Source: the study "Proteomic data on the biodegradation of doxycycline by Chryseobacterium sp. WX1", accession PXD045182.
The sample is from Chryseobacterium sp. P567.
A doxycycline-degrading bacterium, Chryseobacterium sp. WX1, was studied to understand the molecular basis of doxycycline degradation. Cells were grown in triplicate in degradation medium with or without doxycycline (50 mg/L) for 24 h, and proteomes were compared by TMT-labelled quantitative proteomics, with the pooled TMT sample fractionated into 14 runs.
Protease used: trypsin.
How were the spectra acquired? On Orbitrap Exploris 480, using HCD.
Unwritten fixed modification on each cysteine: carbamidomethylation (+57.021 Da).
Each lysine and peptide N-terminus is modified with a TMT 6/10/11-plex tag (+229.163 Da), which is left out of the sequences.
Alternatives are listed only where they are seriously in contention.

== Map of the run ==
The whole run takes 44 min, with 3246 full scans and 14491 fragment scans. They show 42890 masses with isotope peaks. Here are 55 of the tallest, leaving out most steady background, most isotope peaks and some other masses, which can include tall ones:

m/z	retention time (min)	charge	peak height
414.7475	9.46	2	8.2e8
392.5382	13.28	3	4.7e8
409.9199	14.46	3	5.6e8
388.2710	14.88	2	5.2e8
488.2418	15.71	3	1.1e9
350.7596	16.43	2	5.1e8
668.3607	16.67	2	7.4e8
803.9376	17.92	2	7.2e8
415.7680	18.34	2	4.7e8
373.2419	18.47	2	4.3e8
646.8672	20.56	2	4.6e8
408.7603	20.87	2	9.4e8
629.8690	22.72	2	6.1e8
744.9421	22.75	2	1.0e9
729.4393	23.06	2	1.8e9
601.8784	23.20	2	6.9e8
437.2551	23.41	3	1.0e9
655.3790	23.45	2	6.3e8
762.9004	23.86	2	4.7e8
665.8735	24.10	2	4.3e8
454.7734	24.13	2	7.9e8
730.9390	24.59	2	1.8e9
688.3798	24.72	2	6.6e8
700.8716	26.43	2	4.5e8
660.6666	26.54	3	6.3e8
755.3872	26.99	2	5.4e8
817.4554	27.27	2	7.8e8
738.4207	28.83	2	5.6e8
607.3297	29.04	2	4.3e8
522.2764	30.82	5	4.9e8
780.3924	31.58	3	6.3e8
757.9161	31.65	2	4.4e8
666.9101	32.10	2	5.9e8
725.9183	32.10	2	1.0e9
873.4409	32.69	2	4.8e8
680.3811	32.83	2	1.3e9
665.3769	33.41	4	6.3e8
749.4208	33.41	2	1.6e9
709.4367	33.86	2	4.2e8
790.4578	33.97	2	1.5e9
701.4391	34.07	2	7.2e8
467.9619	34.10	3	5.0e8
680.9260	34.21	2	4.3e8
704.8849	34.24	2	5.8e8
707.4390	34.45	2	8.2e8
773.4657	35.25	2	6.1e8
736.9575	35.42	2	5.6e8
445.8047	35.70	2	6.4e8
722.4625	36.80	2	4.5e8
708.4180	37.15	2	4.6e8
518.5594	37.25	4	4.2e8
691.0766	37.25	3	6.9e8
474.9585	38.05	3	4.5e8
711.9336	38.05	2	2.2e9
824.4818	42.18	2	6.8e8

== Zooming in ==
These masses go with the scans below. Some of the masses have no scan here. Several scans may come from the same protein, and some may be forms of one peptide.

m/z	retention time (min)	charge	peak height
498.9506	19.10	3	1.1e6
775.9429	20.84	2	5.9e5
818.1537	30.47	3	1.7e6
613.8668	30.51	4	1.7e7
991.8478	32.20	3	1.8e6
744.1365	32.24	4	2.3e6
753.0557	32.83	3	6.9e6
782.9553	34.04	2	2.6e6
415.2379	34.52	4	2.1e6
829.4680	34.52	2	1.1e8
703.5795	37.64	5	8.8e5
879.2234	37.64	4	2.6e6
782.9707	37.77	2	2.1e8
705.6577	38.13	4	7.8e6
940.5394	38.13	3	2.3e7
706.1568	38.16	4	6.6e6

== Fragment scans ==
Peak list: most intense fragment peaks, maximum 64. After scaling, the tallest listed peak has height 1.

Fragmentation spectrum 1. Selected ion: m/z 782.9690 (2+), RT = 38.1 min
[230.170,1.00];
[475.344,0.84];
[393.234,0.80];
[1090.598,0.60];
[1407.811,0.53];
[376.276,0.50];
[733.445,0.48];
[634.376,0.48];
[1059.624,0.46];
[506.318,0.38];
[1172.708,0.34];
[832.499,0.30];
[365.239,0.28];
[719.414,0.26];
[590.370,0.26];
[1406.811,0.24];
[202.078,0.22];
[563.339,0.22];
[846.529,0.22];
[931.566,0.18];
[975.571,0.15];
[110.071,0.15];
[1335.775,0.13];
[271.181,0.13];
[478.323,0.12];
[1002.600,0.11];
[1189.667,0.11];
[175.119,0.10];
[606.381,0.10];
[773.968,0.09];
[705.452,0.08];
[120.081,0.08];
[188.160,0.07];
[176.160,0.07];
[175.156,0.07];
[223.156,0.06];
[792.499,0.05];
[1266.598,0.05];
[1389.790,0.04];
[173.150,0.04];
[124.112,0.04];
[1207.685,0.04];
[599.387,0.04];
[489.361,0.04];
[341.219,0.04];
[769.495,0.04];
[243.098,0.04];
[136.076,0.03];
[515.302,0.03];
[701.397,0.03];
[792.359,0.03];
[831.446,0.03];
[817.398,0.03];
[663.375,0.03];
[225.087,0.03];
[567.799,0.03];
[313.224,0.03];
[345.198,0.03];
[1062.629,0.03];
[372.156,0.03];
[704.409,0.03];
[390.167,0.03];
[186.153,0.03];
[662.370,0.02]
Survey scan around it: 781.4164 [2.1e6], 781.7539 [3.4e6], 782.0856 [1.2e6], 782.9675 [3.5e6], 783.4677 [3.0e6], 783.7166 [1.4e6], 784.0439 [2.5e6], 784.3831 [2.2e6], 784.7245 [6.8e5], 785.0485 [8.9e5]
First choice: YIGAVIEDVK
Probability: 99%
Not ruled out: none in contention
Source protein: Phenylalanine--tRNA ligase beta subunit (pheT, A0A411DMG8, Chryseobacterium indologenes)
Peaks accounted for:
[230.170,1.00] "intact tag";
[475.344,0.84] "y2";
[393.234,0.80] "b1";
[1090.598,0.60] "b8";
[1407.811,0.53] "unknown";
[376.276,0.50] "y1";
[733.445,0.48] "b5";
[634.376,0.48] "b4";
[1059.624,0.46] "y8";
[506.318,0.38] "b2";
[1172.708,0.34] "y9";
[832.499,0.30] "y5";
[365.239,0.28] "a1";
[719.414,0.26] "y4";
[590.370,0.26] "y3";
[1406.811,0.24] "unknown";
[202.078,0.22] "unknown";
[563.339,0.22] "b3";
[846.529,0.22] "b6";
[931.566,0.18] "y6";
[975.571,0.15] "b7";
[110.071,0.15] "unknown";
[1335.775,0.13] "unknown";
[271.181,0.13] "unknown";
[478.323,0.12] "a2";
[1002.600,0.11] "y7";
[1189.667,0.11] "b9";
[175.119,0.10] "unknown";
[606.381,0.10] "a4";
[773.968,0.09] "precursor-H2O^2";
[705.452,0.08] "a5";
[120.081,0.08] "unknown";
[188.160,0.07] "unknown";
[176.160,0.07] "unknown";
[175.156,0.07] "unknown";
[223.156,0.06] "unknown";
[792.499,0.05] "unknown";
[1266.598,0.05] "unknown";
[1389.790,0.04] "unknown";
[173.150,0.04] "unknown";
[124.112,0.04] "unknown";
[1207.685,0.04] "unknown";
[599.387,0.04] "unknown";
[489.361,0.04] "unknown";
[341.219,0.04] "int. IGAV";
[769.495,0.04] "unknown";
[243.098,0.04] "unknown";
[136.076,0.03] "imm(Y)";
[515.302,0.03] "unknown";
[701.397,0.03] "y4-H2O";
[792.359,0.03] "unknown";
[831.446,0.03] "unknown";
[817.398,0.03] "unknown";
[663.375,0.03] "unknown";
[225.087,0.03] "unknown";
[567.799,0.03] "unknown";
[313.224,0.03] "unknown";
[345.198,0.03] "unknown";
[1062.629,0.03] "unknown";
[372.156,0.03] "unknown";
[704.409,0.03] "unknown";
[390.167,0.03] "unknown";
[186.153,0.03] "unknown";
[662.370,0.02] "unknown"

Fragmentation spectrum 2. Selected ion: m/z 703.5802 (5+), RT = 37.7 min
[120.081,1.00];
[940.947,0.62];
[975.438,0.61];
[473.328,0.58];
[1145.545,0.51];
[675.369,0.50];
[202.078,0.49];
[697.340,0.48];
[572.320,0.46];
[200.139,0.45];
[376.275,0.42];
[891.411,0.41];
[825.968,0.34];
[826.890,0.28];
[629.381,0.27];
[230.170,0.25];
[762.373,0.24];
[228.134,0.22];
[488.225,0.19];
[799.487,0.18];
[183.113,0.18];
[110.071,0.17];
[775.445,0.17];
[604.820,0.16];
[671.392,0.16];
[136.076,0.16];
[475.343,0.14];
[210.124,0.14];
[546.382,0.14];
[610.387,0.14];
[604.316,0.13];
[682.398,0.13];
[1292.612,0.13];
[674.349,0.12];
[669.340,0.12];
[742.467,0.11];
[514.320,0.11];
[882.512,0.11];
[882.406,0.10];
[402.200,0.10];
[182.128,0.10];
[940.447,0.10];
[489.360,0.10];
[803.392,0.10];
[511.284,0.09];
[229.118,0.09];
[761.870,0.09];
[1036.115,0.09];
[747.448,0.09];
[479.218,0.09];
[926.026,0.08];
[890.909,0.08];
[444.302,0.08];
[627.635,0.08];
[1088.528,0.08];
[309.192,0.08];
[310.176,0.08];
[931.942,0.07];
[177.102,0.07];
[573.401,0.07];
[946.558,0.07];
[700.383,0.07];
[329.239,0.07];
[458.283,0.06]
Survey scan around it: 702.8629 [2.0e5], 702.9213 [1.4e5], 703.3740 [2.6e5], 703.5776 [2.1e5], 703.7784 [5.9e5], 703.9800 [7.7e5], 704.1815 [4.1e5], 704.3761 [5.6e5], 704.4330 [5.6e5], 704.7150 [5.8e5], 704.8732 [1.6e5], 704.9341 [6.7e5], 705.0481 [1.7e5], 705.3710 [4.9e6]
First choice: TLQGLGFNEVM[Oxidation]NNSLTSVKDETDAVK
Probability: 99%
Not ruled out: none in contention
Source protein: Phenylalanine--tRNA ligase beta subunit (pheT, A0A411DMG8, Chryseobacterium indologenes)
Peaks accounted for:
[120.081,1.00] "imm(F)";
[940.947,0.62] "unknown";
[975.438,0.61] "unknown";
[473.328,0.58] "unknown";
[1145.545,0.51] "unknown";
[675.369,0.50] "unknown";
[202.078,0.49] "unknown";
[697.340,0.48] "unknown";
[572.320,0.46] "unknown";
[200.139,0.45] "unknown";
[376.275,0.42] "y1";
[891.411,0.41] "unknown";
[825.968,0.34] "y11^2";
[826.890,0.28] "unknown";
[629.381,0.27] "b4";
[230.170,0.25] "intact tag";
[762.373,0.24] "unknown";
[228.134,0.22] "int. GLG";
[488.225,0.19] "unknown";
[799.487,0.18] "b6";
[183.113,0.18] "unknown";
[110.071,0.17] "unknown";
[775.445,0.17] "y10^2";
[604.820,0.16] "unknown";
[671.392,0.16] "unknown";
[136.076,0.16] "unknown";
[475.343,0.14] "y2";
[210.124,0.14] "unknown";
[546.382,0.14] "y3";
[610.387,0.14] "unknown";
[604.316,0.13] "unknown";
[682.398,0.13] "y8^2";
[1292.612,0.13] "unknown";
[674.349,0.12] "unknown";
[669.340,0.12] "unknown";
[742.467,0.11] "b5";
[514.320,0.11] "unknown";
[882.512,0.11] "y12^2";
[882.406,0.10] "unknown";
[402.200,0.10] "unknown";
[182.128,0.10] "unknown";
[940.447,0.10] "unknown";
[489.360,0.10] "unknown";
[803.392,0.10] "unknown";
[511.284,0.09] "unknown";
[229.118,0.09] "unknown";
[761.870,0.09] "unknown";
[1036.115,0.09] "unknown";
[747.448,0.09] "unknown";
[479.218,0.09] "unknown";
[926.026,0.08] "y13^2";
[890.909,0.08] "unknown";
[444.302,0.08] "b2";
[627.635,0.08] "unknown";
[1088.528,0.08] "unknown";
[309.192,0.08] "unknown";
[310.176,0.08] "unknown";
[931.942,0.07] "unknown";
[177.102,0.07] "unknown";
[573.401,0.07] "unknown";
[946.558,0.07] "b7";
[700.383,0.07] "unknown";
[329.239,0.07] "unknown";
[458.283,0.06] "unknown"

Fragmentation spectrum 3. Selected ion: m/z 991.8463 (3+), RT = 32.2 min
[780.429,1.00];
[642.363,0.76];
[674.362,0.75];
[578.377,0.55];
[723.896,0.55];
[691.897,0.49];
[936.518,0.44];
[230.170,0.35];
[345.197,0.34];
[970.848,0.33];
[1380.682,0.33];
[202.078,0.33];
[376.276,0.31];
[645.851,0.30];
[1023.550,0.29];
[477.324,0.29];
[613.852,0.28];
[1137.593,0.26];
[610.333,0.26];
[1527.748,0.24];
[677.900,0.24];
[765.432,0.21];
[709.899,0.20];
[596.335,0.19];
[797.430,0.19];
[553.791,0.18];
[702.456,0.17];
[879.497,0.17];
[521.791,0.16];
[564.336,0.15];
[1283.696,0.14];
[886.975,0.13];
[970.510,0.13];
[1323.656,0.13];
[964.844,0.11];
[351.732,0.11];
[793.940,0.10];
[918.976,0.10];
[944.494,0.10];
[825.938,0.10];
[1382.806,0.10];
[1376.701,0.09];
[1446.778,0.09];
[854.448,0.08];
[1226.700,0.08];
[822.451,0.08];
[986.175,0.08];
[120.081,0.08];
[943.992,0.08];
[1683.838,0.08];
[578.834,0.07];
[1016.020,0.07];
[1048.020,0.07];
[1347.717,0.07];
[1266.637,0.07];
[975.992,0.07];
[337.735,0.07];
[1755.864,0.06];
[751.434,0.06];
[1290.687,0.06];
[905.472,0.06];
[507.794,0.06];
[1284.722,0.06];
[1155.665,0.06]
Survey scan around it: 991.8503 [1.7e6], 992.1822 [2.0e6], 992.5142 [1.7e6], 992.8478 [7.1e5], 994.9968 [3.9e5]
First choice: DKPM[Oxidation]CIAGVFGGENSGVSDTTK
Probability: 99%
Not ruled out: none in contention
Source protein: Phenylalanine--tRNA ligase beta subunit (pheT, A0A411DMG8, Chryseobacterium indologenes)
Peaks accounted for:
[780.429,1.00] "y5";
[642.363,0.76] "unknown";
[674.362,0.75] "b8^2";
[578.377,0.55] "y3";
[723.896,0.55] "b9^2";
[691.897,0.49] "unknown";
[936.518,0.44] "y7";
[230.170,0.35] "intact tag";
[345.197,0.34] "b1";
[970.848,0.33] "precursor-CH4SO^3 13C";
[1380.682,0.33] "y12";
[202.078,0.33] "unknown";
[376.276,0.31] "y1";
[645.851,0.30] "b7^2";
[1023.550,0.29] "y8";
[477.324,0.29] "y2";
[613.852,0.28] "unknown";
[1137.593,0.26] "y9";
[610.333,0.26] "b6^2";
[1527.748,0.24] "y13";
[677.900,0.24] "unknown";
[765.432,0.21] "unknown";
[709.899,0.20] "unknown";
[596.335,0.19] "unknown";
[797.430,0.19] "b10^2";
[553.791,0.18] "b5^2";
[702.456,0.17] "b2";
[879.497,0.17] "y6";
[521.791,0.16] "unknown";
[564.336,0.15] "unknown";
[1283.696,0.14] "unknown";
[886.975,0.13] "unknown";
[970.510,0.13] "precursor-CH4SO^3";
[1323.656,0.13] "y11";
[964.844,0.11] "unknown";
[351.732,0.11] "b2^2";
[793.940,0.10] "unknown";
[918.976,0.10] "b13^2";
[944.494,0.10] "unknown";
[825.938,0.10] "b11^2";
[1382.806,0.10] "unknown";
[1376.701,0.09] "unknown";
[1446.778,0.09] "b9";
[854.448,0.08] "b12^2";
[1226.700,0.08] "b7-CH4SO";
[822.451,0.08] "unknown";
[986.175,0.08] "precursor-NH3^3";
[120.081,0.08] "imm(F)";
[943.992,0.08] "unknown";
[1683.838,0.08] "y15";
[578.834,0.07] "unknown";
[1016.020,0.07] "unknown";
[1048.020,0.07] "b16^2";
[1347.717,0.07] "b8";
[1266.637,0.07] "y10";
[975.992,0.07] "b14^2";
[337.735,0.07] "unknown";
[1755.864,0.06] "unknown";
[751.434,0.06] "unknown";
[1290.687,0.06] "b7";
[905.472,0.06] "unknown";
[507.794,0.06] "unknown";
[1284.722,0.06] "unknown";
[1155.665,0.06] "b6-CH4SO"

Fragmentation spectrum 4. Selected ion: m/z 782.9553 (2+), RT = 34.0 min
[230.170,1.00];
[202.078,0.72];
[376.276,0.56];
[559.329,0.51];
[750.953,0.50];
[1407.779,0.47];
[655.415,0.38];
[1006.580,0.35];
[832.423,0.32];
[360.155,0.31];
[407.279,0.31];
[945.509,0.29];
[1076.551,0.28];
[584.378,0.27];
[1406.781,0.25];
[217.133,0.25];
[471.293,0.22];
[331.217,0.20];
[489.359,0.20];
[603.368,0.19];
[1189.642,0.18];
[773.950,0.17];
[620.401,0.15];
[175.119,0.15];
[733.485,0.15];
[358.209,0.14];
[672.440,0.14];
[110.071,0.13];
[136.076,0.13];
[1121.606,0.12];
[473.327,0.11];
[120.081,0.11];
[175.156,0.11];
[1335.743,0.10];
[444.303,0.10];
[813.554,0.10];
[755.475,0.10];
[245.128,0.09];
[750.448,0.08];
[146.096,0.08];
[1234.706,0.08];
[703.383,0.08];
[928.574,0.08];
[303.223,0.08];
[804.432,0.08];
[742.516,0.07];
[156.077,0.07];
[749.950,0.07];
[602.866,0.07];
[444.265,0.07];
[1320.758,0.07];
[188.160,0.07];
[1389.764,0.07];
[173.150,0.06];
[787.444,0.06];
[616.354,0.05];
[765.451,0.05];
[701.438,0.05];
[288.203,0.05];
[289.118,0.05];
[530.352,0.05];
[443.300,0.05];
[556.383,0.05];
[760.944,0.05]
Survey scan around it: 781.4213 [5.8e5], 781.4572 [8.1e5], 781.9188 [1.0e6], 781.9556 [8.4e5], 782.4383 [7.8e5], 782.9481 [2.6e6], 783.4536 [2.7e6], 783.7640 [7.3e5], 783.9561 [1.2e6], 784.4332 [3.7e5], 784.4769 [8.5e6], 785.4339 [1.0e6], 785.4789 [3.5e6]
First choice: TLN[Deamidated]GSEIMIK
Probability: 99%
Not ruled out: none in contention
Source protein: Phenylalanine--tRNA ligase beta subunit (pheT, A0A411DMG8, Chryseobacterium indologenes)
Peaks accounted for:
[230.170,1.00] "intact tag";
[202.078,0.72] "unknown";
[376.276,0.56] "y1";
[559.329,0.51] "b3";
[750.953,0.50] "unknown";
[1407.779,0.47] "unknown";
[655.415,0.38] "unknown";
[1006.580,0.35] "y7";
[832.423,0.32] "b6";
[360.155,0.31] "unknown";
[407.279,0.31] "unknown";
[945.509,0.29] "b7";
[1076.551,0.28] "b8";
[584.378,0.27] "unknown";
[1406.781,0.25] "unknown";
[217.133,0.25] "unknown";
[471.293,0.22] "unknown";
[331.217,0.20] "b1";
[489.359,0.20] "y2";
[603.368,0.19] "y3-NH3";
[1189.642,0.18] "b9";
[773.950,0.17] "precursor-H2O^2";
[620.401,0.15] "y3";
[175.119,0.15] "unknown";
[733.485,0.15] "y4";
[358.209,0.14] "unknown";
[672.440,0.14] "unknown";
[110.071,0.13] "unknown";
[136.076,0.13] "unknown";
[1121.606,0.12] "y8";
[473.327,0.11] "unknown";
[120.081,0.11] "unknown";
[175.156,0.11] "unknown";
[1335.743,0.10] "unknown";
[444.303,0.10] "b2";
[813.554,0.10] "unknown";
[755.475,0.10] "unknown";
[245.128,0.09] "unknown";
[750.448,0.08] "unknown";
[146.096,0.08] "unknown";
[1234.706,0.08] "y9";
[703.383,0.08] "b5";
[928.574,0.08] "unknown";
[303.223,0.08] "a1";
[804.432,0.08] "a6";
[742.516,0.07] "unknown";
[156.077,0.07] "unknown";
[749.950,0.07] "unknown";
[602.866,0.07] "unknown";
[444.265,0.07] "unknown";
[1320.758,0.07] "unknown";
[188.160,0.07] "unknown";
[1389.764,0.07] "unknown";
[173.150,0.06] "unknown";
[787.444,0.06] "unknown";
[616.354,0.05] "b4";
[765.451,0.05] "unknown";
[701.438,0.05] "unknown";
[288.203,0.05] "unknown";
[289.118,0.05] "unknown";
[530.352,0.05] "unknown";
[443.300,0.05] "unknown";
[556.383,0.05] "unknown";
[760.944,0.05] "unknown"

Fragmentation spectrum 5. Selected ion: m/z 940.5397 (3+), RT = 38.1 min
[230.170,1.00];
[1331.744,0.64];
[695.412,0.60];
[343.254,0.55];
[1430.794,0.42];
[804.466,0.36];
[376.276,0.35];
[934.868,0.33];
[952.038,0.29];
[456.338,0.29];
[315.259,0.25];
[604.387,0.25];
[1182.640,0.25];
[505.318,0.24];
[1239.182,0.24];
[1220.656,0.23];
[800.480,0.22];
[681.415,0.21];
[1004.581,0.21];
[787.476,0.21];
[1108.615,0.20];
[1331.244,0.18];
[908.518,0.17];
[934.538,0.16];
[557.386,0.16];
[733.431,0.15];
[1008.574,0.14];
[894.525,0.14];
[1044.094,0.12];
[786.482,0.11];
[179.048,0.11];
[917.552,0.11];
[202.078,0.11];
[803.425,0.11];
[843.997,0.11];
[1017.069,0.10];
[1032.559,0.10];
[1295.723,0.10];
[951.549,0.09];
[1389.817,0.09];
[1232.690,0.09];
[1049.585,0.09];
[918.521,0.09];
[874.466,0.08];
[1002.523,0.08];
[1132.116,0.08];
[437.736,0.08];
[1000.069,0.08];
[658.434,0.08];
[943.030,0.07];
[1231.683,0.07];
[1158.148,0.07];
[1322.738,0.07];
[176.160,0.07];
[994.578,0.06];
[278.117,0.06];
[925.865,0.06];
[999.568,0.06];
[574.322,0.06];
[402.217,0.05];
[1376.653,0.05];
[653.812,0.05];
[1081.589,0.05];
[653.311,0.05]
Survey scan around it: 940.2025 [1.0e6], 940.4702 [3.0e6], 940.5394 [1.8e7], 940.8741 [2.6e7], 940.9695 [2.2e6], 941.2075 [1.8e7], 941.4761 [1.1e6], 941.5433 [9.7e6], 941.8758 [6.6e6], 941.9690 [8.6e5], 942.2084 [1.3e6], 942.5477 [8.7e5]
First choice: IITTEMNKPISESIAEVEK
Probability: 99%
Not ruled out: none in contention
Source protein: Aldehyde dehydrogenase family protein (EG352_12460, A0AAD0YX26, Chryseobacterium indologenes)
Peaks accounted for:
[230.170,1.00] "intact tag";
[1331.744,0.64] "unknown";
[695.412,0.60] "b8^2";
[343.254,0.55] "b1";
[1430.794,0.42] "y11";
[804.466,0.36] "y5";
[376.276,0.35] "y1";
[934.868,0.33] "precursor-NH3^3";
[952.038,0.29] "b13^2";
[456.338,0.29] "b2";
[315.259,0.25] "a1";
[604.387,0.25] "y3";
[1182.640,0.25] "y17^2";
[505.318,0.24] "y2";
[1239.182,0.24] "y18^2";
[1220.656,0.23] "y9";
[800.480,0.22] "b10^2";
[681.415,0.21] "unknown";
[1004.581,0.21] "y7";
[787.476,0.21] "b5";
[1108.615,0.20] "b16^2";
[1331.244,0.18] "unknown";
[908.518,0.17] "b12^2";
[934.538,0.16] "precursor-H2O^3";
[557.386,0.16] "b3";
[733.431,0.15] "y4";
[1008.574,0.14] "b14^2";
[894.525,0.14] "y12^2";
[1044.094,0.12] "b15^2";
[786.482,0.11] "unknown";
[179.048,0.11] "unknown";
[917.552,0.11] "y6";
[202.078,0.11] "unknown";
[803.425,0.11] "unknown";
[843.997,0.11] "b11^2";
[1017.069,0.10] "y14^2";
[1032.559,0.10] "b7";
[1295.723,0.10] "unknown";
[951.549,0.09] "y13^2";
[1389.817,0.09] "b8";
[1232.690,0.09] "unknown";
[1049.585,0.09] "unknown";
[918.521,0.09] "b6";
[874.466,0.08] "unknown";
[1002.523,0.08] "unknown";
[1132.116,0.08] "y16^2";
[437.736,0.08] "unknown";
[1000.069,0.08] "b14-NH3^2";
[658.434,0.08] "b4";
[943.030,0.07] "b13-H2O^2";
[1231.683,0.07] "unknown";
[1158.148,0.07] "b17^2";
[1322.738,0.07] "unknown";
[176.160,0.07] "unknown";
[994.578,0.06] "unknown";
[278.117,0.06] "unknown";
[925.865,0.06] "unknown";
[999.568,0.06] "b14-H2O^2";
[574.322,0.06] "unknown";
[402.217,0.05] "unknown";
[1376.653,0.05] "unknown";
[653.812,0.05] "unknown";
[1081.589,0.05] "y15^2";
[653.311,0.05] "unknown"

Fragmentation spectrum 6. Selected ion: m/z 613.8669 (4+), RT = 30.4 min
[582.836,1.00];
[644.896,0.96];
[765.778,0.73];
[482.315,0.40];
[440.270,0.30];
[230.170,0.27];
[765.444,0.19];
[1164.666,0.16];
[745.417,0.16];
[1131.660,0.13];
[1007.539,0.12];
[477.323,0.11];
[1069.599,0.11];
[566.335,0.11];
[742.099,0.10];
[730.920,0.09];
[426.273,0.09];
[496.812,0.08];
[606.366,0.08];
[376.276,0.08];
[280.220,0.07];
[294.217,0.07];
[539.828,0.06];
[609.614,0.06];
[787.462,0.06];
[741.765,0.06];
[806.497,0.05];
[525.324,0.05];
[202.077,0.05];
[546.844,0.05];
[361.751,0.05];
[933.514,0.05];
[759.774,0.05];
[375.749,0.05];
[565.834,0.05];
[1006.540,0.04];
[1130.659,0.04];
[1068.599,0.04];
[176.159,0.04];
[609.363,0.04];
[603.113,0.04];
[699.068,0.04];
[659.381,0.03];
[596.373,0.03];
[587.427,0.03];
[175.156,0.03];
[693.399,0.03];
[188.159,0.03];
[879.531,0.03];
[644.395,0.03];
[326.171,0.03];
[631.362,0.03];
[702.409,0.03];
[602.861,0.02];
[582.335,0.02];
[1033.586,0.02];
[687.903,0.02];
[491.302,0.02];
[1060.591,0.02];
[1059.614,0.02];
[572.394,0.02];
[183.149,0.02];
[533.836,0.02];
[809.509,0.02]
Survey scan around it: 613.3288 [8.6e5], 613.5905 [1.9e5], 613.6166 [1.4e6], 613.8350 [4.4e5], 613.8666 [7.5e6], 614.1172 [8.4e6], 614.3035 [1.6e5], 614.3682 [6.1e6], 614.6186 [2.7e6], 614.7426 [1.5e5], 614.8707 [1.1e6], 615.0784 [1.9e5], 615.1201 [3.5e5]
First choice: KYEIGDPLN[Deamidated]KETK
Probability: 99%
Not ruled out: none in contention
Source protein: Aldehyde dehydrogenase family protein (EG352_12460, A0AAD0YX26, Chryseobacterium indologenes)
Peaks accounted for:
[582.836,1.00] "b6^2";
[644.896,0.96] "y7^2";
[765.778,0.73] "unknown";
[482.315,0.40] "y4^2";
[440.270,0.30] "b3^2";
[230.170,0.27] "intact tag";
[765.444,0.19] "unknown";
[1164.666,0.16] "b6";
[745.417,0.16] "b9^2";
[1131.660,0.13] "unknown";
[1007.539,0.12] "unknown";
[477.323,0.11] "y2";
[1069.599,0.11] "unknown";
[566.335,0.11] "unknown";
[742.099,0.10] "unknown";
[730.920,0.09] "y9^2";
[426.273,0.09] "unknown";
[496.812,0.08] "b4^2";
[606.366,0.08] "y3";
[376.276,0.08] "y1";
[280.220,0.07] "unknown";
[294.217,0.07] "b1^2";
[539.828,0.06] "y5^2";
[609.614,0.06] "precursor-NH3^4";
[787.462,0.06] "y10^2";
[741.765,0.06] "unknown";
[806.497,0.05] "unknown";
[525.324,0.05] "b5^2";
[202.077,0.05] "unknown";
[546.844,0.05] "unknown";
[361.751,0.05] "unknown";
[933.514,0.05] "y12^2";
[759.774,0.05] "unknown";
[375.749,0.05] "b2^2";
[565.834,0.05] "unknown";
[1006.540,0.04] "unknown";
[1130.659,0.04] "unknown";
[1068.599,0.04] "unknown";
[176.159,0.04] "unknown";
[609.363,0.04] "precursor-H2O^4";
[603.113,0.04] "unknown";
[699.068,0.04] "unknown";
[659.381,0.03] "b11^3";
[596.373,0.03] "y6^2";
[587.427,0.03] "b1";
[175.156,0.03] "unknown";
[693.399,0.03] "y8-H2O^2";
[188.159,0.03] "unknown";
[879.531,0.03] "b3";
[644.395,0.03] "unknown";
[326.171,0.03] "int. DPL";
[631.362,0.03] "b7^2";
[702.409,0.03] "y8^2";
[602.861,0.02] "unknown";
[582.335,0.02] "unknown";
[1033.586,0.02] "unknown";
[687.903,0.02] "b8^2";
[491.302,0.02] "unknown";
[1060.591,0.02] "unknown";
[1059.614,0.02] "unknown";
[572.394,0.02] "unknown";
[183.149,0.02] "unknown";
[533.836,0.02] "unknown";
[809.509,0.02] "unknown"

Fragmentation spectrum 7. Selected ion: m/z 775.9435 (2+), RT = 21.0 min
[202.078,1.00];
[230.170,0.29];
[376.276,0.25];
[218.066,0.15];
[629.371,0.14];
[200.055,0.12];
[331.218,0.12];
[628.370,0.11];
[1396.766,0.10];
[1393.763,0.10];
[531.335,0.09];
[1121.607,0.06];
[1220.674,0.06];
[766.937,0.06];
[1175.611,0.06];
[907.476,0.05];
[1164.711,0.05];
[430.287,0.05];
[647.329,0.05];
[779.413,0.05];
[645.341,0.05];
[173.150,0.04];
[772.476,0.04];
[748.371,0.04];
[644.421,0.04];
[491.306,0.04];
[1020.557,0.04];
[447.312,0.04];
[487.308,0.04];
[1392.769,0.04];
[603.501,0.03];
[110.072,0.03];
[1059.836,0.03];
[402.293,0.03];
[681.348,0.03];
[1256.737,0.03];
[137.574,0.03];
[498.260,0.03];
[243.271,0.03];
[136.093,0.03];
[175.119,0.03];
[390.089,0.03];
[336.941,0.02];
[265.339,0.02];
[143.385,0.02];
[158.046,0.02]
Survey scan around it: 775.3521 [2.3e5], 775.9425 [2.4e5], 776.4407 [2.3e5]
First choice: TVTLQNSSDK
Probability: 95%
Not ruled out: none in contention
Source protein: DUF916 domain-containing protein (EU348_00705, A0A411DTW3, Chryseobacterium indologenes)
Peaks accounted for:
[202.078,1.00] "unknown";
[230.170,0.29] "intact tag";
[376.276,0.25] "y1";
[218.066,0.15] "unknown";
[629.371,0.14] "unknown";
[200.055,0.12] "unknown";
[331.218,0.12] "b1";
[628.370,0.11] "unknown";
[1396.766,0.10] "unknown";
[1393.763,0.10] "unknown";
[531.335,0.09] "b3";
[1121.607,0.06] "y8";
[1220.674,0.06] "y9";
[766.937,0.06] "precursor-H2O^2";
[1175.611,0.06] "b9";
[907.476,0.05] "y6";
[1164.711,0.05] "unknown";
[430.287,0.05] "b2";
[647.329,0.05] "unknown";
[779.413,0.05] "y5";
[645.341,0.05] "unknown";
[173.150,0.04] "unknown";
[772.476,0.04] "b5";
[748.371,0.04] "unknown";
[644.421,0.04] "b4";
[491.306,0.04] "y2";
[1020.557,0.04] "y7";
[447.312,0.04] "unknown";
[487.308,0.04] "unknown";
[1392.769,0.04] "unknown";
[603.501,0.03] "unknown";
[110.072,0.03] "unknown";
[1059.836,0.03] "unknown";
[402.293,0.03] "a2";
[681.348,0.03] "unknown";
[1256.737,0.03] "unknown";
[137.574,0.03] "unknown";
[498.260,0.03] "unknown";
[243.271,0.03] "unknown";
[136.093,0.03] "unknown";
[175.119,0.03] "unknown";
[390.089,0.03] "unknown";
[336.941,0.02] "unknown";
[265.339,0.02] "unknown";
[143.385,0.02] "unknown";
[158.046,0.02] "unknown"

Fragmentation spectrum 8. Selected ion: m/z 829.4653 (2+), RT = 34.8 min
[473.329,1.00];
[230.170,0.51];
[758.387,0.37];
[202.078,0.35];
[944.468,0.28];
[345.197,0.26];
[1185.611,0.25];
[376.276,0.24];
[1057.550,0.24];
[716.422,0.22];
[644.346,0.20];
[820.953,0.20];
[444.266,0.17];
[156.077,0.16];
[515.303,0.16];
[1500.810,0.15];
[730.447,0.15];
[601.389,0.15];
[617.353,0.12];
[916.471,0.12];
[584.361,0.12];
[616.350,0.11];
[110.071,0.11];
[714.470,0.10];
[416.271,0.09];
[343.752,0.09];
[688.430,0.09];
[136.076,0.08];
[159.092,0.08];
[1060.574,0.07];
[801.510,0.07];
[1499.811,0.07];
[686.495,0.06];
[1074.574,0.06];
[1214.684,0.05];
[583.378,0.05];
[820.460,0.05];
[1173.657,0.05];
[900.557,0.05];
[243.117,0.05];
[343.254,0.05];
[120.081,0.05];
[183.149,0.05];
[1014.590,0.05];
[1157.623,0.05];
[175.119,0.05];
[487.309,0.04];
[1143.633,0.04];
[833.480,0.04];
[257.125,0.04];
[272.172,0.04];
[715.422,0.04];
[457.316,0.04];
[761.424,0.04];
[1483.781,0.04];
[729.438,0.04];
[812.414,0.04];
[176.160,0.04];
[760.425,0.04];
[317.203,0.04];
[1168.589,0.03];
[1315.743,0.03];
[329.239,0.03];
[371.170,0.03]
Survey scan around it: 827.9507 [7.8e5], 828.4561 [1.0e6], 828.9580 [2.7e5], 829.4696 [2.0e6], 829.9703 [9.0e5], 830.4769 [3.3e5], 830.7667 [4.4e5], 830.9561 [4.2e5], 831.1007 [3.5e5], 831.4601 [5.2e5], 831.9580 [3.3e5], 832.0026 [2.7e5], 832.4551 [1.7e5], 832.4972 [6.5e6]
First choice: DVAENWLQPK
Probability: 99%
Not ruled out: none in contention
Source protein: Phenylalanine--tRNA ligase beta subunit (pheT, A0A411DMG8, Chryseobacterium indologenes)
Peaks accounted for:
[473.329,1.00] "y2";
[230.170,0.51] "intact tag";
[758.387,0.37] "b5";
[202.078,0.35] "unknown";
[944.468,0.28] "b6";
[345.197,0.26] "b1";
[1185.611,0.25] "b8";
[376.276,0.24] "y1";
[1057.550,0.24] "b7";
[716.422,0.22] "unknown";
[644.346,0.20] "b4";
[820.953,0.20] "precursor-NH3^2";
[444.266,0.17] "b2";
[156.077,0.16] "unknown";
[515.303,0.16] "b3";
[1500.810,0.15] "unknown";
[730.447,0.15] "unknown";
[601.389,0.15] "y3";
[617.353,0.12] "unknown";
[916.471,0.12] "a6";
[584.361,0.12] "y3-NH3";
[616.350,0.11] "a4";
[110.071,0.11] "unknown";
[714.470,0.10] "y4";
[416.271,0.09] "a2";
[343.752,0.09] "unknown";
[688.430,0.09] "unknown";
[136.076,0.08] "unknown";
[159.092,0.08] "imm(W)";
[1060.574,0.07] "unknown";
[801.510,0.07] "unknown";
[1499.811,0.07] "unknown";
[686.495,0.06] "unknown";
[1074.574,0.06] "unknown";
[1214.684,0.05] "y8";
[583.378,0.05] "y3-H2O";
[820.460,0.05] "precursor-H2O^2";
[1173.657,0.05] "unknown";
[900.557,0.05] "y5";
[243.117,0.05] "unknown";
[343.254,0.05] "unknown";
[120.081,0.05] "unknown";
[183.149,0.05] "unknown";
[1014.590,0.05] "y6";
[1157.623,0.05] "a8";
[175.119,0.05] "unknown";
[487.309,0.04] "a3";
[1143.633,0.04] "y7";
[833.480,0.04] "unknown";
[257.125,0.04] "unknown";
[272.172,0.04] "unknown";
[715.422,0.04] "unknown";
[457.316,0.04] "unknown";
[761.424,0.04] "unknown";
[1483.781,0.04] "unknown";
[729.438,0.04] "unknown";
[812.414,0.04] "unknown";
[176.160,0.04] "unknown";
[760.425,0.04] "unknown";
[317.203,0.04] "a1";
[1168.589,0.03] "b8-NH3";
[1315.743,0.03] "unknown";
[329.239,0.03] "unknown";
[371.170,0.03] "unknown"

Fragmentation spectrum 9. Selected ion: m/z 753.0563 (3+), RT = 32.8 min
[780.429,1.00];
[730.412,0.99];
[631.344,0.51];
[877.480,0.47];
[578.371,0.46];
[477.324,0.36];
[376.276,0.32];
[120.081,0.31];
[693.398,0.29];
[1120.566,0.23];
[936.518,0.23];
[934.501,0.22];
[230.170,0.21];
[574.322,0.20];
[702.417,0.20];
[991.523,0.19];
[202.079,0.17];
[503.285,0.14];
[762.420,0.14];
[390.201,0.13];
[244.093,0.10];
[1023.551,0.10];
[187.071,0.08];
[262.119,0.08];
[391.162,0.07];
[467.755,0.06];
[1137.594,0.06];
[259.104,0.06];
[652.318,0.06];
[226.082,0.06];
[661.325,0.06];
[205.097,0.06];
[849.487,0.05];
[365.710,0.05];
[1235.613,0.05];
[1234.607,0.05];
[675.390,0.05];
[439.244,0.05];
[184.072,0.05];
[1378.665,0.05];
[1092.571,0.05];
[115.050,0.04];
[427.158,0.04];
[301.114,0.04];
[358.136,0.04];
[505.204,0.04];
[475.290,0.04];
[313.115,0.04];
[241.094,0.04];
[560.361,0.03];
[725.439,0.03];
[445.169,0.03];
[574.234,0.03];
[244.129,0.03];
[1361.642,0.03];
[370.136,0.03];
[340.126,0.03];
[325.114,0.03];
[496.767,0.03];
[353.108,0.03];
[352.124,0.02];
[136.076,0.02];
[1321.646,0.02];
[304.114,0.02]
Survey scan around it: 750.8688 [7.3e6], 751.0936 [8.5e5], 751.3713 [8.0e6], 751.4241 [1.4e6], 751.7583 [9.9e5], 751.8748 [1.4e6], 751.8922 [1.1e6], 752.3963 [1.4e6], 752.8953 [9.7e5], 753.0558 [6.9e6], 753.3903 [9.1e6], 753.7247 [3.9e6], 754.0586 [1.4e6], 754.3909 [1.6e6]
Relative to scan 3, this peptide measures about 716.37 Da lighter. Recurring here: scan 3's y1, y2, y3, y5, y7, y8 and y9. Moved by the same mass: that scan's b7 to 574.32 (b3 here), b8 to 631.34 (b4 here), b9 to 730.41 (b5 here).
First choice: CIAGVFGGENSGVSDTTK
Probability: 99%
Not ruled out: none in contention
Source protein: Phenylalanine--tRNA ligase beta subunit (pheT, A0A411DMG8, Chryseobacterium indologenes)
Peaks accounted for:
[780.429,1.00] "y5";
[730.412,0.99] "b5";
[631.344,0.51] "b4";
[877.480,0.47] "b6";
[578.371,0.46] "y3";
[477.324,0.36] "y2";
[376.276,0.32] "y1";
[120.081,0.31] "imm(F)";
[693.398,0.29] "y4";
[1120.566,0.23] "b9";
[936.518,0.23] "y7";
[934.501,0.22] "b7";
[230.170,0.21] "intact tag";
[574.322,0.20] "b3";
[702.417,0.20] "a5";
[991.523,0.19] "b8";
[202.079,0.17] "unknown";
[503.285,0.14] "b2";
[762.420,0.14] "y5-H2O";
[390.201,0.13] "b1";
[244.093,0.10] "int. EN";
[1023.551,0.10] "y8";
[187.071,0.08] "int. GE";
[262.119,0.08] "int. FGG";
[391.162,0.07] "int. FGGE";
[467.755,0.06] "unknown";
[1137.594,0.06] "y9";
[259.104,0.06] "int. NSG";
[652.318,0.06] "unknown";
[226.082,0.06] "int. EN-H2O";
[661.325,0.06] "unknown";
[205.097,0.06] "int. FG";
[849.487,0.05] "a6";
[365.710,0.05] "unknown";
[1235.613,0.05] "b10 13C";
[1234.607,0.05] "b10";
[675.390,0.05] "y4-H2O";
[439.244,0.05] "unknown";
[184.072,0.05] "unknown";
[1378.665,0.05] "b12";
[1092.571,0.05] "a9";
[115.050,0.04] "int. GG";
[427.158,0.04] "unknown";
[301.114,0.04] "int. GEN";
[358.136,0.04] "int. GGEN";
[505.204,0.04] "unknown";
[475.290,0.04] "a2";
[313.115,0.04] "unknown";
[241.094,0.04] "int. NSG-H2O";
[560.361,0.03] "y3-H2O";
[725.439,0.03] "unknown";
[445.169,0.03] "unknown";
[574.234,0.03] "unknown";
[244.129,0.03] "int. SGV";
[1361.642,0.03] "b12-NH3";
[370.136,0.03] "unknown";
[340.126,0.03] "unknown";
[325.114,0.03] "unknown";
[496.767,0.03] "unknown";
[353.108,0.03] "unknown";
[352.124,0.02] "unknown";
[136.076,0.02] "unknown";
[1321.646,0.02] "b11";
[304.114,0.02] "int. SDT"

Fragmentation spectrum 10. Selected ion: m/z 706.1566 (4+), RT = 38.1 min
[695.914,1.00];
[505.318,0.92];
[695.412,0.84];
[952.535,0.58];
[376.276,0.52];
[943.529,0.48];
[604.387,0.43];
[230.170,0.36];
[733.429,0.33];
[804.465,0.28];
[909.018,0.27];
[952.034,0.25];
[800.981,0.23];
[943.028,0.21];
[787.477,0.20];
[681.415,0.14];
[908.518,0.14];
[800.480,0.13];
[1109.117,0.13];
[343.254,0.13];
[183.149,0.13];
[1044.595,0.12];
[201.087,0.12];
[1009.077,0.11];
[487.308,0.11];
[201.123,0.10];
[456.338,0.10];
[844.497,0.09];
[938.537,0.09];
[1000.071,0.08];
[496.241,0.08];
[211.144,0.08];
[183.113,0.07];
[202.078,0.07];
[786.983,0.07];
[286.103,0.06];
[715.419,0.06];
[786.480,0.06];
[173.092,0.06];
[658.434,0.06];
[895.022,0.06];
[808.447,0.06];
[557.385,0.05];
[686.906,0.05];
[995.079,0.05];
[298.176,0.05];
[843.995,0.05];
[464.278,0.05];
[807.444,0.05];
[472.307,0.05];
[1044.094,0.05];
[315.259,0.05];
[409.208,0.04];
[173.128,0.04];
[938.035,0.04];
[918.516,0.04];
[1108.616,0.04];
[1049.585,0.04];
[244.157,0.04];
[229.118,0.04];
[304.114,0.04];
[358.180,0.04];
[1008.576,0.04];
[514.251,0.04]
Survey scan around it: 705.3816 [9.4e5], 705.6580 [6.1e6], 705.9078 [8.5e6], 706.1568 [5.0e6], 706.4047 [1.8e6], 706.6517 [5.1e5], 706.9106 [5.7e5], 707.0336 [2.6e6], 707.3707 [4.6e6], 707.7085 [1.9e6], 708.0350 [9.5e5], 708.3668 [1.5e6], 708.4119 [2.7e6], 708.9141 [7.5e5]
First choice: IITTEMNKPISESIAEVEK selected as M+2
Probability: 99%
Not ruled out: none in contention
Source protein: Aldehyde dehydrogenase family protein (EG352_12460, A0AAD0YX26, Chryseobacterium indologenes)
Peaks accounted for:
[695.914,1.00] "b8^2 13C";
[505.318,0.92] "y2";
[695.412,0.84] "b8^2";
[952.535,0.58] "b13^2 13C";
[376.276,0.52] "y1";
[943.529,0.48] "b13-NH3^2";
[604.387,0.43] "y3";
[230.170,0.36] "intact tag";
[733.429,0.33] "y4";
[804.465,0.28] "y5";
[909.018,0.27] "b12^2 13C";
[952.034,0.25] "b13^2";
[800.981,0.23] "b10^2 13C";
[943.028,0.21] "b13-H2O^2";
[787.477,0.20] "b5";
[681.415,0.14] "unknown";
[908.518,0.14] "b12^2";
[800.480,0.13] "b10^2";
[1109.117,0.13] "b16^2 13C";
[343.254,0.13] "b1";
[183.149,0.13] "int. PI-CO";
[1044.595,0.12] "b15^2 13C";
[201.087,0.12] "int. AE";
[1009.077,0.11] "b14^2 13C";
[487.308,0.11] "y2-H2O";
[201.123,0.10] "int. IS";
[456.338,0.10] "b2";
[844.497,0.09] "b11^2 13C";
[938.537,0.09] "unknown";
[1000.071,0.08] "b14-NH3^2";
[496.241,0.08] "unknown";
[211.144,0.08] "int. PI";
[183.113,0.07] "int. IS-H2O";
[202.078,0.07] "unknown";
[786.983,0.07] "unknown";
[286.103,0.06] "int. SES-H2O";
[715.419,0.06] "y4-H2O";
[786.480,0.06] "unknown";
[173.092,0.06] "int. AE-CO";
[658.434,0.06] "b4";
[895.022,0.06] "unknown";
[808.447,0.06] "unknown";
[557.385,0.05] "b3";
[686.906,0.05] "unknown";
[995.079,0.05] "unknown";
[298.176,0.05] "int. PIS";
[843.995,0.05] "b11^2";
[464.278,0.05] "unknown";
[807.444,0.05] "unknown";
[472.307,0.05] "int. NK";
[1044.094,0.05] "b15^2";
[315.259,0.05] "a1";
[409.208,0.04] "unknown";
[173.128,0.04] "int. IS-CO";
[938.035,0.04] "unknown";
[918.516,0.04] "b6";
[1108.616,0.04] "b16^2";
[1049.585,0.04] "unknown";
[244.157,0.04] "y2-H2O^2";
[229.118,0.04] "int. EV";
[304.114,0.04] "int. SES";
[358.180,0.04] "unknown";
[1008.576,0.04] "b14^2";
[514.251,0.04] "int. PISES"

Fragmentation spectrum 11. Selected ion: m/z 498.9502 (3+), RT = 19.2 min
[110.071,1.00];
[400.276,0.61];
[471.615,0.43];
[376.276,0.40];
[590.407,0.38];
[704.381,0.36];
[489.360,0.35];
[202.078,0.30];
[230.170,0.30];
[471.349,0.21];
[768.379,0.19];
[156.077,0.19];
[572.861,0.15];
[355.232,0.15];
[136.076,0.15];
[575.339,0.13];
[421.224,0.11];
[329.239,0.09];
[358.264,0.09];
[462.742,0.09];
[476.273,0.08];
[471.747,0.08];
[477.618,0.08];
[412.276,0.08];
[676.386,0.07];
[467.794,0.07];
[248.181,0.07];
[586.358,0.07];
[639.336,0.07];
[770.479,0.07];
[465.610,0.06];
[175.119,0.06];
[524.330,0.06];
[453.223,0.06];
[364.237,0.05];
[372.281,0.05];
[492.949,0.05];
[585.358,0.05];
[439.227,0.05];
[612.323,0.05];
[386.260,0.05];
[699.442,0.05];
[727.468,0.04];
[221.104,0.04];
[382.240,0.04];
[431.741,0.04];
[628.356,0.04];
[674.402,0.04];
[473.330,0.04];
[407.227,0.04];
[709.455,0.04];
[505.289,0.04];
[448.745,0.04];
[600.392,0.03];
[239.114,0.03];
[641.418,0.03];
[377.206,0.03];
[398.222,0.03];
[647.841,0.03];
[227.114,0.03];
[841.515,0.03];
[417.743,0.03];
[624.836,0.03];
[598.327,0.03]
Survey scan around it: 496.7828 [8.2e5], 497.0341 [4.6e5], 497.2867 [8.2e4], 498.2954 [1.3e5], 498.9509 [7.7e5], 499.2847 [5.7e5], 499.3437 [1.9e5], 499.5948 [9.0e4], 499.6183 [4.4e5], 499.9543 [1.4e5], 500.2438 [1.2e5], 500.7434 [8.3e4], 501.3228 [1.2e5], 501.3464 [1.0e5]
First choice: M[Oxidation]VYEHTIK
Probability: 99%
Not ruled out: none in contention
Source protein: Gliding motility lipoprotein GldD (gldD, A0A411DQQ6, Chryseobacterium indologenes)
Peaks accounted for:
[110.071,1.00] "imm(H)";
[400.276,0.61] "unknown";
[471.615,0.43] "unknown";
[376.276,0.40] "y1";
[590.407,0.38] "y3";
[704.381,0.36] "b4-CH4SO";
[489.360,0.35] "y2";
[202.078,0.30] "unknown";
[230.170,0.30] "intact tag";
[471.349,0.21] "y2-H2O";
[768.379,0.19] "b4";
[156.077,0.19] "unknown";
[572.861,0.15] "unknown";
[355.232,0.15] "y4-H2O^2";
[136.076,0.15] "imm(Y)";
[575.339,0.13] "b3-CH4SO";
[421.224,0.11] "unknown";
[329.239,0.09] "unknown";
[358.264,0.09] "y1-H2O";
[462.742,0.09] "unknown";
[476.273,0.08] "b2";
[471.747,0.08] "unknown";
[477.618,0.08] "precursor-CH4SO^3";
[412.276,0.08] "b2-CH4SO";
[676.386,0.07] "unknown";
[467.794,0.07] "unknown";
[248.181,0.07] "unknown";
[586.358,0.07] "unknown";
[639.336,0.07] "b3";
[770.479,0.07] "unknown";
[465.610,0.06] "unknown";
[175.119,0.06] "unknown";
[524.330,0.06] "unknown";
[453.223,0.06] "b5^2";
[364.237,0.05] "y4^2";
[372.281,0.05] "unknown";
[492.949,0.05] "precursor-H2O^3";
[585.358,0.05] "unknown";
[439.227,0.05] "unknown";
[612.323,0.05] "unknown";
[386.260,0.05] "unknown";
[699.442,0.05] "unknown";
[727.468,0.04] "y4";
[221.104,0.04] "unknown";
[382.240,0.04] "unknown";
[431.741,0.04] "unknown";
[628.356,0.04] "unknown";
[674.402,0.04] "unknown";
[473.330,0.04] "unknown";
[407.227,0.04] "unknown";
[709.455,0.04] "y4-H2O";
[505.289,0.04] "unknown";
[448.745,0.04] "unknown";
[600.392,0.03] "unknown";
[239.114,0.03] "unknown";
[641.418,0.03] "unknown";
[377.206,0.03] "b1";
[398.222,0.03] "unknown";
[647.841,0.03] "unknown";
[227.114,0.03] "unknown";
[841.515,0.03] "unknown";
[417.743,0.03] "unknown";
[624.836,0.03] "unknown";
[598.327,0.03] "unknown"

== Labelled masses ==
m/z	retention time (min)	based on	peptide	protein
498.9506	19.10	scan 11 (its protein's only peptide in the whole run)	M[Oxidation]VYEHTIK	gldD (rests on one peptide)
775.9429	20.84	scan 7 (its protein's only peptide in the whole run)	TVTLQNSSDK	DUF916 domain-containing protein (A0A411DTW3) (rests on one peptide)
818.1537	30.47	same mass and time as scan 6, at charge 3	KYEIGDPLN[Deamidated]KETK	Aldehyde dehydrogenase family protein (A0AAD0YX26)
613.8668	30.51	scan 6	KYEIGDPLN[Deamidated]KETK	Aldehyde dehydrogenase family protein (A0AAD0YX26)
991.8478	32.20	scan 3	DKPM[Oxidation]CIAGVFGGENSGVSDTTK	pheT
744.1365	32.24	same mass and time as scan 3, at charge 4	DKPM[Oxidation]CIAGVFGGENSGVSDTTK	pheT
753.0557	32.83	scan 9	CIAGVFGGENSGVSDTTK	pheT
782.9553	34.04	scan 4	TLN[Deamidated]GSEIMIK	pheT
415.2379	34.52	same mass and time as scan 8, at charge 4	DVAENWLQPK	pheT
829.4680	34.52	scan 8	DVAENWLQPK	pheT
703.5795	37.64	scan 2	TLQGLGFNEVM[Oxidation]NNSLTSVKDETDAVK	pheT
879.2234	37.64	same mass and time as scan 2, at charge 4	TLQGLGFNEVM[Oxidation]NNSLTSVKDETDAVK	pheT
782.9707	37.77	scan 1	YIGAVIEDVK	pheT
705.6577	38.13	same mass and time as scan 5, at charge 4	IITTEMNKPISESIAEVEK	Aldehyde dehydrogenase family protein (A0AAD0YX26)
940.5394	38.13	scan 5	IITTEMNKPISESIAEVEK	Aldehyde dehydrogenase family protein (A0AAD0YX26)
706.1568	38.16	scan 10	IITTEMNKPISESIAEVEK selected as M+2	Aldehyde dehydrogenase family protein (A0AAD0YX26)

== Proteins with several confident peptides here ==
- Scans 1, 2, 3, 4, 8 and 9: 6 peptides of Phenylalanine--tRNA ligase beta subunit (pheT, A0A411DMG8, Chryseobacterium indologenes). These scans cover residues 230-239, 310-319, 323-344, 517-542 and 606-615 of its 800 residues.
- Scans 5, 6 and 10: 2 peptides of Aldehyde dehydrogenase family protein (EG352_12460, A0AAD0YX26, Chryseobacterium indologenes). These scans cover residues 48-66 and 267-279 of its 430 residues.